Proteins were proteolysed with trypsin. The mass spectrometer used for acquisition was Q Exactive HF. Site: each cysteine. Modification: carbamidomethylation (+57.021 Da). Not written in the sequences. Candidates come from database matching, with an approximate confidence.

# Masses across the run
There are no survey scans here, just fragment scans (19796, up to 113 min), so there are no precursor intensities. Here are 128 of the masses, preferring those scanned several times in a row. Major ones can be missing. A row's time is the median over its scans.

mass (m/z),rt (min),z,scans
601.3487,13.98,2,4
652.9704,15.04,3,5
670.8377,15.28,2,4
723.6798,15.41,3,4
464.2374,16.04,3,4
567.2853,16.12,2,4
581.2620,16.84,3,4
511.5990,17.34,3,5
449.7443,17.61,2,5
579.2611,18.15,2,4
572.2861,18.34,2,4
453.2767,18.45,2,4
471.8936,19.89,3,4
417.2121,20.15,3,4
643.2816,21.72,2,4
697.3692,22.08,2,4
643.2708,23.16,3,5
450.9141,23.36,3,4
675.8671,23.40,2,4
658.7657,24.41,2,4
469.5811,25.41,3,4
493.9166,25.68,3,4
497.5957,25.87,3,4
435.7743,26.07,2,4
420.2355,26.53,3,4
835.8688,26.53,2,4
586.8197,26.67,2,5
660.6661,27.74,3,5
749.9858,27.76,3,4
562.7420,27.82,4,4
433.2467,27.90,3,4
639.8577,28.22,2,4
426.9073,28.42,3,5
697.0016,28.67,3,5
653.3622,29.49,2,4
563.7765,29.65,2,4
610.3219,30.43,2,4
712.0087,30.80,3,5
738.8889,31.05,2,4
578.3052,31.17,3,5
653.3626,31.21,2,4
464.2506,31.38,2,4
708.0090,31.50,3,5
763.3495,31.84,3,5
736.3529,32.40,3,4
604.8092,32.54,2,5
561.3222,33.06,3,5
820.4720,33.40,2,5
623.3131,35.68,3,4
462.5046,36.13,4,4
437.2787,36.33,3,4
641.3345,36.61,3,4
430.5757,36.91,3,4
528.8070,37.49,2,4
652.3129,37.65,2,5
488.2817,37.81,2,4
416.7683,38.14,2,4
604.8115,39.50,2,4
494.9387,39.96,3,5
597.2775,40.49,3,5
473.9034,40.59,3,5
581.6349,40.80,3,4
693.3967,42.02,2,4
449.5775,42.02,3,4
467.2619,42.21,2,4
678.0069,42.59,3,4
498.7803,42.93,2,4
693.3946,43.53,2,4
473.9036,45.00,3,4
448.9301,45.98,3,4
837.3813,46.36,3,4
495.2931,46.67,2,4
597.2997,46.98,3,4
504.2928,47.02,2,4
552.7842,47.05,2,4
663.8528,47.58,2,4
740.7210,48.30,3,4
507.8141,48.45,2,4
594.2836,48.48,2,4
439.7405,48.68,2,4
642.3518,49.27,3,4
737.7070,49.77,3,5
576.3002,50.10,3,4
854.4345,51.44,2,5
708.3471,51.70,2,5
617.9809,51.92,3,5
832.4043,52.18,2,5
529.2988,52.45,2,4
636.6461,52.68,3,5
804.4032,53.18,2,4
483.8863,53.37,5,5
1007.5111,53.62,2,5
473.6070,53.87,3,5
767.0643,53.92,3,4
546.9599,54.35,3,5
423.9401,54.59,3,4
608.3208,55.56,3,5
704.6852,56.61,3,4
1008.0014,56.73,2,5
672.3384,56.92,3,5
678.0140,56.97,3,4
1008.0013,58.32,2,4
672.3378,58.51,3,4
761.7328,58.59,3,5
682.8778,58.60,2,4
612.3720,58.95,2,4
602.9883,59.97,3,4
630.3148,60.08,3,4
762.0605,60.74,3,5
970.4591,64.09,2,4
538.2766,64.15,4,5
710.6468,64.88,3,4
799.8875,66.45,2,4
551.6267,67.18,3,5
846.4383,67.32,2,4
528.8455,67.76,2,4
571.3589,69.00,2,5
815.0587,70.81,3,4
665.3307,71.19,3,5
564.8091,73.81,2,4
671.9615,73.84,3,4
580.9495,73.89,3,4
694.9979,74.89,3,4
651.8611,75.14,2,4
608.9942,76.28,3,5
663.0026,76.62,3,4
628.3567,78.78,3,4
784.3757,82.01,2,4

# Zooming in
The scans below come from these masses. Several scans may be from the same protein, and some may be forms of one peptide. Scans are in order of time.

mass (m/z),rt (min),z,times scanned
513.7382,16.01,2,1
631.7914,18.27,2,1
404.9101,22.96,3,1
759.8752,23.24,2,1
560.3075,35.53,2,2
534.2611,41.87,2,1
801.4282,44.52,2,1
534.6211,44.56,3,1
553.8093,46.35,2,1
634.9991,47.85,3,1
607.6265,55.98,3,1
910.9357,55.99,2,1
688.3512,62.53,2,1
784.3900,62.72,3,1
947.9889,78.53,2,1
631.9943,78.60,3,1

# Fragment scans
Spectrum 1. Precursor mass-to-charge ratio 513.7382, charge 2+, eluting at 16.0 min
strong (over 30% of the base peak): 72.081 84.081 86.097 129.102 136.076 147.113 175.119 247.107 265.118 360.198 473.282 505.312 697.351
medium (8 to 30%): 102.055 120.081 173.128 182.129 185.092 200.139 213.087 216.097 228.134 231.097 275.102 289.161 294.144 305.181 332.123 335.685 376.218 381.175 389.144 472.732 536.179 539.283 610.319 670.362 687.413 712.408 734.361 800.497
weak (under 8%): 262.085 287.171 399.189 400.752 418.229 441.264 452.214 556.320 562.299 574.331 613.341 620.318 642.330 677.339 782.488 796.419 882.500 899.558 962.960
What it could be:
* EYGGM(ox)LANR 99%
Peaks accounted for: {"86.097": "imm(L/I)", "102.055": "a1+", "136.076": "imm(Y)", "175.119": "y1+", "262.085": "int(GGM(ox))", "265.118": "a2+", "275.102": "b2-H2O+", "289.161": "y2+", "332.123": "b3-H2O+", "360.198": "y3+", "389.144": "b4-H2O+", "473.282": "y4+", "536.179": "b5-H2O+", "556.320": "y5-CH4SO+", "613.341": "y6-CH4SO+", "620.318": "y5+", "670.362": "y7-CH4SO+", "677.339": "y6+", "734.361": "y7+"}

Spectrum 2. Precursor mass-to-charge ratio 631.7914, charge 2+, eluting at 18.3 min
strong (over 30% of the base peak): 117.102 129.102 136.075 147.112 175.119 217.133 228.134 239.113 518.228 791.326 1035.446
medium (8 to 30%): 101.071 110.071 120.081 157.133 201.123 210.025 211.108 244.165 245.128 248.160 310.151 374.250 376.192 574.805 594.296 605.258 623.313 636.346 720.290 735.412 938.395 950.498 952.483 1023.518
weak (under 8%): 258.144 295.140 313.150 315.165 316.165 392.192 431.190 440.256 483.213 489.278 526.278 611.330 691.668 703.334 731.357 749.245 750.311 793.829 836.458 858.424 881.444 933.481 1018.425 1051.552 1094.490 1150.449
What it could be:
* VQPFADNDSNR 99%
Peaks accounted for: {"101.071": "imm(Q)", "120.081": "imm(F)", "175.119": "y1+", "211.108": "b2-NH3+", "228.134": "b2+", "316.165": "int(PFA)", "376.192": "y3+", "431.190": "int(PFAD)", "518.228": "y9++", "605.258": "y5+", "720.290": "y6+", "791.326": "y7+", "938.395": "y8+", "1018.425": "y9-NH3+", "1035.446": "y9+"}

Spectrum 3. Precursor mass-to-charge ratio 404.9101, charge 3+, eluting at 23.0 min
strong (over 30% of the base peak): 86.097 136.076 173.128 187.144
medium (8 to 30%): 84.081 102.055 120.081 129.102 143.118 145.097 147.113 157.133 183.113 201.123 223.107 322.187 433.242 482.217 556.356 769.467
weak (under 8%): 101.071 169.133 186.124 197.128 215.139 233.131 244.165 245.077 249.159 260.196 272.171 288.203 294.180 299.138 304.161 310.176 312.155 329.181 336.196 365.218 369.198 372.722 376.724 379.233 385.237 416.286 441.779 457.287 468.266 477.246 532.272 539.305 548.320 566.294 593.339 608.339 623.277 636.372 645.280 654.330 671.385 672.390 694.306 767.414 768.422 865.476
What it could be:
* EVTINVVRPGK via the M+1 peak 75%
Peaks accounted for: {"84.081": "imm(K-NH3)", "86.097": "imm(L/I)", "102.055": "a1+", "129.102": "y1-H2O+", "147.113": "y1+", "186.124": "y2-H2O+", "201.123": "a2+", "312.155": "b3-H2O+", "329.181": "int(TIN)", "376.724": "y7-NH3++", "385.237": "y7++", "441.779": "y8++", "457.287": "y4+", "556.356": "y5+", "769.467": "y7+"}

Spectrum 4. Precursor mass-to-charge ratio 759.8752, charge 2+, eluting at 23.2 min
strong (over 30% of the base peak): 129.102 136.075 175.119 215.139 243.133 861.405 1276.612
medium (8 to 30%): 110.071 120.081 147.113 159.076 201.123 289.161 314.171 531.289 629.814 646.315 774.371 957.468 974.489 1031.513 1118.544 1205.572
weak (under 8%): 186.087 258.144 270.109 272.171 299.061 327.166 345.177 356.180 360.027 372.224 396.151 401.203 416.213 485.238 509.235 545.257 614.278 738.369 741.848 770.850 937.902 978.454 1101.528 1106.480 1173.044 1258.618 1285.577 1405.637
What it could be:
* IEASSGLSQDEINR 99%
Peaks accounted for: {"159.076": "int(AS)", "175.119": "y1+", "201.123": "int(LS)", "215.139": "a2+", "243.133": "b2+", "258.144": "int(SGL)", "289.161": "y2+", "314.171": "b3+", "345.177": "int(SSGL)", "401.203": "b4+", "531.289": "y4+", "545.257": "b6+", "646.315": "y5+", "774.371": "y6+", "861.405": "y7+", "957.468": "y8-NH3+", "974.489": "y8+", "1031.513": "y9+", "1118.544": "y10+", "1205.572": "y11+", "1276.612": "y12+"}

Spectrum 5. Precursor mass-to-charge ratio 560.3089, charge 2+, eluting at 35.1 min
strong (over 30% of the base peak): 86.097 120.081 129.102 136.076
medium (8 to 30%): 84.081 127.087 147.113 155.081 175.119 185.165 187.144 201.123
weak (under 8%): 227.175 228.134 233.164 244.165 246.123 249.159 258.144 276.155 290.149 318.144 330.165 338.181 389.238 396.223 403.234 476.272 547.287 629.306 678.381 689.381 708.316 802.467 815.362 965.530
What it could be:
* GPYINVSLEK 99%
Peaks accounted for: {"84.081": "imm(K-NH3)", "86.097": "imm(L/I)", "127.087": "a2+", "129.102": "y1-H2O+", "136.076": "imm(Y)", "147.113": "y1+", "155.081": "b2+", "201.123": "int(SL)", "228.134": "int(IN)", "258.144": "y2-H2O+", "276.155": "y2+", "290.149": "a3+", "318.144": "b3+", "330.165": "int(SLE)", "389.238": "y3+", "476.272": "y4+", "689.381": "y6+", "802.467": "y7+", "965.530": "y8+"}

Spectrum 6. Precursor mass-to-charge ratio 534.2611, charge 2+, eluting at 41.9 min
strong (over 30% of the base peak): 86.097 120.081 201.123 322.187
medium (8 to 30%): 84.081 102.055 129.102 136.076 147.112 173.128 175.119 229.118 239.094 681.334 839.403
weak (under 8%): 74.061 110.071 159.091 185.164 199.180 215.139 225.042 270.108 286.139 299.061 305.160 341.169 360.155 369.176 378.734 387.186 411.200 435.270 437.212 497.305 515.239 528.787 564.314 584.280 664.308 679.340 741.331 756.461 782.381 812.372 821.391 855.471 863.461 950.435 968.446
What it could be:
* VEGTPFDFR 99%
Peaks accounted for: {"74.061": "imm(T)", "102.055": "imm(E)", "120.081": "imm(F)", "175.119": "y1+", "201.123": "a2+", "229.118": "b2+", "286.139": "b3+", "305.160": "y2-NH3+", "322.187": "y2+", "341.169": "y5++", "360.155": "int(PFD)", "369.176": "b4-H2O+", "387.186": "b4+", "411.200": "y7-H2O++", "437.212": "y3+", "584.280": "y4+", "664.308": "y5-NH3+", "681.334": "y5+", "782.381": "y6+", "821.391": "y7-H2O+", "839.403": "y7+", "950.435": "y8-H2O+", "968.446": "y8+"}

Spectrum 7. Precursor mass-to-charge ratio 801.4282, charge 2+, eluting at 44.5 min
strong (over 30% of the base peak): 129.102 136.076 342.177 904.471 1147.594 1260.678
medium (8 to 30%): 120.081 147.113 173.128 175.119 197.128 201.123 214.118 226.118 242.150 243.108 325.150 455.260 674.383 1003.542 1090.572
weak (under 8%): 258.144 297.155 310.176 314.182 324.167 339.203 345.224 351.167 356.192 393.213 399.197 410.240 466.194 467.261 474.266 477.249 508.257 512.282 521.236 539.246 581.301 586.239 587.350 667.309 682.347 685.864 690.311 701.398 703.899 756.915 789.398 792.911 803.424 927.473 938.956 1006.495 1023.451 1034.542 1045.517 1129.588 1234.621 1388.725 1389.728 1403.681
What it could be:
* VNQIGSVTESIEAVR 99%
Peaks accounted for: {"173.128": "int(VT-CO)", "175.119": "y1+", "201.123": "int(VT)", "214.118": "b2+", "242.150": "int(QI)", "243.108": "int(NQ)", "258.144": "int(IGS)", "314.182": "a3+", "324.167": "b3-H2O+", "325.150": "b3-NH3+", "342.177": "b3+", "345.224": "y3+", "356.192": "int(NQI)", "393.213": "y7-H2O++", "455.260": "b4+", "474.266": "y4+", "512.282": "b5+", "581.301": "b6-H2O+", "587.350": "y5+", "674.383": "y6+", "685.864": "y13-H2O++", "792.911": "precursor-NH3++", "803.424": "y7+", "904.471": "y8+", "1003.542": "y9+", "1090.572": "y10+", "1129.588": "y11-H2O+", "1147.594": "y11+", "1260.678": "y12+", "1388.725": "y13+", "1389.728": "y13+ isotope"}

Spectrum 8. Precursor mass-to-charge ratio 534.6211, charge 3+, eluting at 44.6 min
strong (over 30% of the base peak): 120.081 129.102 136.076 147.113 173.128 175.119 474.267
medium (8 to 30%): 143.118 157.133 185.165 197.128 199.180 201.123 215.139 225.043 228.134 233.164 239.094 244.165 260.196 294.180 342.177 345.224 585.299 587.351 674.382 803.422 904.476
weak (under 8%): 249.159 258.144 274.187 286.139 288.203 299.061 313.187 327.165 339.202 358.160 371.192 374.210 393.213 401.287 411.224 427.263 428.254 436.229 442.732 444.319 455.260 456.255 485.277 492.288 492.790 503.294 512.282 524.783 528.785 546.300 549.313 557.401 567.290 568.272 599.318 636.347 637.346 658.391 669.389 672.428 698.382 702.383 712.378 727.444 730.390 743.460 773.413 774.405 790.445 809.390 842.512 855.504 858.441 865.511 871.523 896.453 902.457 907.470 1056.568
The same neutral mass as scan 7, in a different charge state and at about the same time. Recurring here: that scan's b5+, y1+, y3+, y4+, y5+, y6+, y7+ and y8+.
What it could be:
* VNQIGSVTESIEAVR 98%
Peaks accounted for: {"175.119": "y1+", "258.144": "int(IGS)", "274.187": "y2+", "294.180": "y5++", "342.177": "b3+", "345.224": "y3+", "393.213": "y7-H2O++", "427.263": "a4+", "455.260": "b4+", "456.255": "y4-H2O+", "474.267": "y4+", "512.282": "b5+", "587.351": "y5+", "599.318": "b6+", "674.382": "y6+", "698.382": "b7+", "803.422": "y7+", "904.476": "y8+"}

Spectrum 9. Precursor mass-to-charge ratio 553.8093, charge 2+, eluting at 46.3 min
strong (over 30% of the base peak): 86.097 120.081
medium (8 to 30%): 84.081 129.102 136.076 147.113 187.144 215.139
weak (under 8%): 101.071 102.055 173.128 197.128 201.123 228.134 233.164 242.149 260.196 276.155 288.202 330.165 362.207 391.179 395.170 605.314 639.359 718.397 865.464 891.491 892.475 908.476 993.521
What it could be:
* LQFITIDEK 98%
Peaks accounted for: {"84.081": "imm(K-NH3)", "86.097": "imm(L/I)", "101.071": "imm(Q)", "102.055": "imm(E)", "120.081": "imm(F)", "129.102": "y1-H2O+", "147.113": "y1+", "187.144": "int(IT-CO)", "197.128": "int(IT-H2O)", "215.139": "int(IT)", "242.149": "b2+", "276.155": "y2+", "330.165": "int(TID)", "362.207": "int(FIT)", "391.179": "y3+", "605.314": "y5+", "718.397": "y6+", "865.464": "y7+", "993.521": "y8+"}

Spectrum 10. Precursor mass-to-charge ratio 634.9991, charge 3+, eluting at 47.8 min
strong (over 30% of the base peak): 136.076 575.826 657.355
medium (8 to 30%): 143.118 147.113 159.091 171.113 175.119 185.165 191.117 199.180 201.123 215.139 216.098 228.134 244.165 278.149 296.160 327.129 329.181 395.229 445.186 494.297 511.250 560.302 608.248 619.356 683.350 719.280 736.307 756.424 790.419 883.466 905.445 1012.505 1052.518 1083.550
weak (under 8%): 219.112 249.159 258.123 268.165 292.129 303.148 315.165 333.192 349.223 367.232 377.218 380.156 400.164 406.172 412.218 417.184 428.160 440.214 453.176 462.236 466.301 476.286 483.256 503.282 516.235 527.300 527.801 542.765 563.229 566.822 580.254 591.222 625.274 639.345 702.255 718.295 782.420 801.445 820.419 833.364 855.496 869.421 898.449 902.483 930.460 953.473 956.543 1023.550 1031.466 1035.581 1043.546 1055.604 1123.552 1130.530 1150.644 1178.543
What it could be:
* CGINYQPPTVVPAGDLAK via the M+3 peak 85%
Peaks accounted for: {"136.076": "imm(Y)", "147.113": "y1+", "201.123": "y2-NH3+", "268.165": "int(VPA)", "278.149": "int(PPT-H2O)", "296.160": "int(PPT)", "303.148": "a3+", "367.232": "int(VVPA)", "395.229": "int(PPTV)", "406.172": "int(NYQ)", "428.160": "b4-NH3+", "445.186": "b4+", "494.297": "int(PPTVV)", "503.282": "y5+", "580.254": "a5+", "591.222": "b5-NH3+", "608.248": "b5+", "718.295": "b6-H2O+", "719.280": "b6-NH3+", "736.307": "b6+", "833.364": "b7+", "1031.466": "b9+", "1130.530": "b10+"}

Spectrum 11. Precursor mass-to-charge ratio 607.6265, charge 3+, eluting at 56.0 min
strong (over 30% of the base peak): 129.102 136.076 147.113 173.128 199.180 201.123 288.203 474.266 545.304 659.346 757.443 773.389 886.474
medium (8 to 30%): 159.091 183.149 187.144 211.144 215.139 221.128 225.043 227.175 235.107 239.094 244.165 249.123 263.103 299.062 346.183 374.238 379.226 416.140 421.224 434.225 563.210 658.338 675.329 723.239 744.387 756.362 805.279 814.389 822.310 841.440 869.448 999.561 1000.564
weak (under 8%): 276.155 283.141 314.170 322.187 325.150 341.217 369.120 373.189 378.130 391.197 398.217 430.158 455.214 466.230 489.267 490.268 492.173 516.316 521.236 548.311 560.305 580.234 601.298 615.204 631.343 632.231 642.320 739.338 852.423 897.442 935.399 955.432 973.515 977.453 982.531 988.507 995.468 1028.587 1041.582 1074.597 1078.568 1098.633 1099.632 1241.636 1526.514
What it could be:
* FDDNACVLLNNAGELR 99%
Peaks accounted for: {"235.107": "a2+", "263.103": "b2+", "288.203": "y2+", "341.217": "int(LLN)", "373.189": "int(CVL)", "378.130": "b3+", "416.140": "int(DDNA)", "474.266": "y4+", "492.173": "b4+", "545.304": "y5+", "563.210": "b5+", "642.320": "y6-NH3+", "659.346": "y6+", "723.239": "b6+", "756.362": "y7-NH3+", "773.389": "y7+", "805.279": "b7-NH3+", "822.310": "b7+", "869.448": "y8-NH3+", "886.474": "y8+", "935.399": "b8+", "982.531": "y9-NH3+", "999.561": "y9+", "1000.564": "y9+ isotope", "1098.633": "y10+", "1099.632": "y10+ isotope", "1241.636": "y11-NH3+"}
Likely also present: IHFM(ox)LSSYAPIISAEK, 3+, precursor 608.32. Ions: y1+ 147.113, y2+ 276.155, b3+ 398.217, y4+ 434.225, b5+ 658.338, y7+ 757.443, b8+ 995.468

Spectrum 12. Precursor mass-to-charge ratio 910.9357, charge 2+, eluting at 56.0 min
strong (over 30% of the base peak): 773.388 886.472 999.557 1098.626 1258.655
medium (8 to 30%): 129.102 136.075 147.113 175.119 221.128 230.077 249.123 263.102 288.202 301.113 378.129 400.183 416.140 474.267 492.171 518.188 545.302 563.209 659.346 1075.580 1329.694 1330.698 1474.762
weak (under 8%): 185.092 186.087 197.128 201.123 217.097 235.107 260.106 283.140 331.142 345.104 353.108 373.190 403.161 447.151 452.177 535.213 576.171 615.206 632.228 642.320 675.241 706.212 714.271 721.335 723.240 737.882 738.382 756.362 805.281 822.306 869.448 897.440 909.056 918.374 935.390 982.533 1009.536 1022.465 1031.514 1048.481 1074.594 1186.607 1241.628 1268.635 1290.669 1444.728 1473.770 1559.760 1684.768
The same neutral mass as scan 11, at another charge and at about the same time. The peaks in common include scan 11's y2+, y4+, y5+, y6+, y7+, y8+, y9+ and y10+.
What it could be:
* FDDNACVLLNNAGELR 99%
Peaks accounted for: {"175.119": "y1+", "186.087": "int(NA)", "230.077": "int(DN)", "235.107": "a2+", "260.106": "int(CV)", "263.102": "b2+", "288.202": "y2+", "301.113": "int(DNA)", "331.142": "int(ACV)", "345.104": "int(DDN)", "373.190": "int(CVL)", "378.129": "b3+", "416.140": "int(DDNA)", "474.267": "y4+", "492.171": "b4+", "535.213": "a5+", "545.302": "y5+", "563.209": "b5+", "642.320": "y6-NH3+", "659.346": "y6+", "706.212": "b6-NH3+", "723.240": "b6+", "756.362": "y7-NH3+", "773.388": "y7+", "805.281": "b7-NH3+", "822.306": "b7+", "869.448": "y8-NH3+", "886.472": "y8+", "935.390": "b8+", "982.533": "y9-NH3+", "999.557": "y9+", "1048.481": "b9+", "1098.626": "y10+", "1241.628": "y11-NH3+", "1258.655": "y11+", "1329.694": "y12+", "1330.698": "y12+ isotope"}

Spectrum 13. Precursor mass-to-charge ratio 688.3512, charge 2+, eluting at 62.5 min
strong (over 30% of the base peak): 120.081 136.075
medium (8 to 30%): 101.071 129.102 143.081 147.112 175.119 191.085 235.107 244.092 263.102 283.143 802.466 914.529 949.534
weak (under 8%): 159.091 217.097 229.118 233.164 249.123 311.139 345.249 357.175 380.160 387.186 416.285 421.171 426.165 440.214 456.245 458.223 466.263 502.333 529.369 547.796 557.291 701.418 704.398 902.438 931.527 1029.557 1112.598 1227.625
What it could be:
* FDYFTGDLAVVK via the M+1 peak 99%
Peaks accounted for: {"120.081": "imm(F)", "129.102": "y1-H2O+", "136.075": "imm(Y)", "147.112": "y1+", "229.118": "int(DL)", "235.107": "a2+", "249.123": "int(FT)", "263.102": "b2+", "283.143": "int(YF-CO)", "311.139": "int(YF)", "345.249": "y3+", "357.175": "int(GDLA)", "387.186": "int(TGDL)", "416.285": "y4+", "421.171": "int(FTGD)", "426.165": "b3+", "466.263": "y9-H2O++", "529.369": "y5+", "547.796": "y10-H2O++", "701.418": "y7+", "802.466": "y8+", "931.527": "y9-H2O+", "949.534": "y9+", "1112.598": "y10+", "1227.625": "y11+"}

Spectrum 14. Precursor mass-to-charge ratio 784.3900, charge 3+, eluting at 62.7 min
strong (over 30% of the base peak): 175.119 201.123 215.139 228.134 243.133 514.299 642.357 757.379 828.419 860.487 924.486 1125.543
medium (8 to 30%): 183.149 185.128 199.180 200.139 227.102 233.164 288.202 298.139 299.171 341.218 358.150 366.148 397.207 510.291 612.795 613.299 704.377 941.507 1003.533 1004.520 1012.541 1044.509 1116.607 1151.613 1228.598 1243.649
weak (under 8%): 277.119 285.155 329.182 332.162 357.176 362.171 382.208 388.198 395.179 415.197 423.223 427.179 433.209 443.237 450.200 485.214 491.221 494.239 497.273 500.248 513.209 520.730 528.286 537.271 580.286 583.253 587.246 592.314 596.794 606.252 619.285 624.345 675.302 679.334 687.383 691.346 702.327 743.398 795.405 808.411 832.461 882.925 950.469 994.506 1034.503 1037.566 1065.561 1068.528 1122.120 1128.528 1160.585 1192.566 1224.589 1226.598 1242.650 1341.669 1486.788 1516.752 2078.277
What it could be:
* ALNPYTQNAAFM(ox)ALADQPEIR via the M+1 peak 98%
Peaks accounted for: {"175.119": "y1+", "185.128": "b2+", "288.202": "y2+", "299.171": "b3+", "332.162": "int(M(ox)AL)", "362.171": "int(PYT)", "366.148": "int(AFM(ox))", "497.273": "y4-NH3+", "514.299": "y4+", "580.286": "y10++", "624.345": "y5-H2O+", "642.357": "y5+", "757.379": "y6+", "828.419": "y7+", "924.486": "y8-NH3+", "941.507": "y8+", "1012.541": "y9+", "1044.509": "b10+", "1242.650": "y11-CH4SO+", "1243.649": "y11-CH4SO+ isotope"}

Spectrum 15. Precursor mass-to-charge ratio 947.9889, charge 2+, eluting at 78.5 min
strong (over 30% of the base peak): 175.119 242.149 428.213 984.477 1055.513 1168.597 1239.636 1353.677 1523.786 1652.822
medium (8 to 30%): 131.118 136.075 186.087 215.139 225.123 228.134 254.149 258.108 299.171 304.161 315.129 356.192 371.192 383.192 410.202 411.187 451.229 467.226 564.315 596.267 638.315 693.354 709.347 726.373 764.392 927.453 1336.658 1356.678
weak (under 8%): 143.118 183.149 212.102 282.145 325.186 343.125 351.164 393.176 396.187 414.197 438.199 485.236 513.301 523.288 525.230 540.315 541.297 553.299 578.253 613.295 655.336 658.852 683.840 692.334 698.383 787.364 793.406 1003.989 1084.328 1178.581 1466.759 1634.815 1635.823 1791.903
What it could be:
* IQEGINALAGYAEIFER via the M+1 peak 99%
Peaks accounted for: {"136.075": "imm(Y)", "175.119": "y1+", "186.087": "int(NA)", "225.123": "b2-NH3+", "228.134": "int(IN)", "242.149": "b2+", "258.108": "int(QE)", "299.171": "int(INA)", "304.161": "y2+", "315.129": "int(QEG)", "356.192": "int(GINA)", "371.192": "b3+", "410.202": "b4-H2O+", "411.187": "b4-NH3+", "414.197": "int(EGIN)", "428.213": "b4+", "451.229": "y3+", "513.301": "a5+", "523.288": "b5-H2O+", "541.297": "b5+", "564.315": "y4+", "638.315": "b6-NH3+", "655.336": "b6+", "693.354": "y5+", "698.383": "a7+", "709.347": "b7-NH3+", "726.373": "b7+", "764.392": "y6+", "927.453": "y7+", "984.477": "y8+", "1055.513": "y9+", "1168.597": "y10+", "1239.636": "y11+", "1336.658": "y12-NH3+", "1353.677": "y12+", "1466.759": "y13+", "1523.786": "y14+", "1634.815": "y15-H2O+", "1635.823": "y15-H2O+ isotope", "1652.822": "y15+"}

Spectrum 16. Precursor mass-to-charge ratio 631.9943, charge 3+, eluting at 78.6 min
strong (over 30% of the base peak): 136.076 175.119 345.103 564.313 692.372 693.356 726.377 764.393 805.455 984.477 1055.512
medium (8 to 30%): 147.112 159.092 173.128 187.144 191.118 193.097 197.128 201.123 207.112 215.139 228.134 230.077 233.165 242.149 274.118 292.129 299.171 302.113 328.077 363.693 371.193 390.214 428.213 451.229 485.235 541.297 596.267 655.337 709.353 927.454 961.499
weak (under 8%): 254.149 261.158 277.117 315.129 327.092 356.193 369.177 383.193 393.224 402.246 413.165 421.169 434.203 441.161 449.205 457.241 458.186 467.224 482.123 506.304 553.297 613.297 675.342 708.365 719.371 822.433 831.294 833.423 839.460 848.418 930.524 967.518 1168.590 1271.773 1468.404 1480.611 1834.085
What it could be:
* IQEGINALAGYAEIFER 99%
Peaks accounted for: {"136.076": "imm(Y)", "175.119": "y1+", "228.134": "int(IN)", "233.165": "int(IF-CO)", "242.149": "b2+", "261.158": "int(IF)", "277.117": "int(FE)", "292.129": "int(AGY)", "299.171": "int(INA)", "315.129": "int(QEG)", "356.193": "int(GINA)", "371.193": "b3+", "421.169": "int(GYAE)", "428.213": "b4+", "434.203": "y3-NH3+", "451.229": "y3+", "541.297": "b5+", "564.313": "y4+", "655.337": "b6+", "675.342": "y5-H2O+", "693.356": "y5+", "708.365": "b7-H2O+", "709.353": "b7-NH3+", "726.377": "b7+", "764.393": "y6+", "822.433": "b8-NH3+", "839.460": "b8+", "927.454": "y7+", "967.518": "b10+", "984.477": "y8+", "1055.512": "y9+", "1168.590": "y10+"}

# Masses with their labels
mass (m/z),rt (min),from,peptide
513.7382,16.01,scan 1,EYGGM(ox)LANR
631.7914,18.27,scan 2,VQPFADNDSNR
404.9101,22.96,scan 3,EVTINVVRPGK via the M+1 peak (uncertain)
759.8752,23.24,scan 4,IEASSGLSQDEINR
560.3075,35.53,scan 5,GPYINVSLEK
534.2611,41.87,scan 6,VEGTPFDFR
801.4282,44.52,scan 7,VNQIGSVTESIEAVR
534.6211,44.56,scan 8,VNQIGSVTESIEAVR
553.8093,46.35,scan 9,LQFITIDEK
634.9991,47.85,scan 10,CGINYQPPTVVPAGDLAK via the M+3 peak
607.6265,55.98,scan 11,FDDNACVLLNNAGELR
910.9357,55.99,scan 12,FDDNACVLLNNAGELR
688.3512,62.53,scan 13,FDYFTGDLAVVK via the M+1 peak
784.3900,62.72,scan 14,ALNPYTQNAAFM(ox)ALADQPEIR via the M+1 peak
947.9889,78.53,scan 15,IQEGINALAGYAEIFER via the M+1 peak
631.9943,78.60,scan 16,IQEGINALAGYAEIFER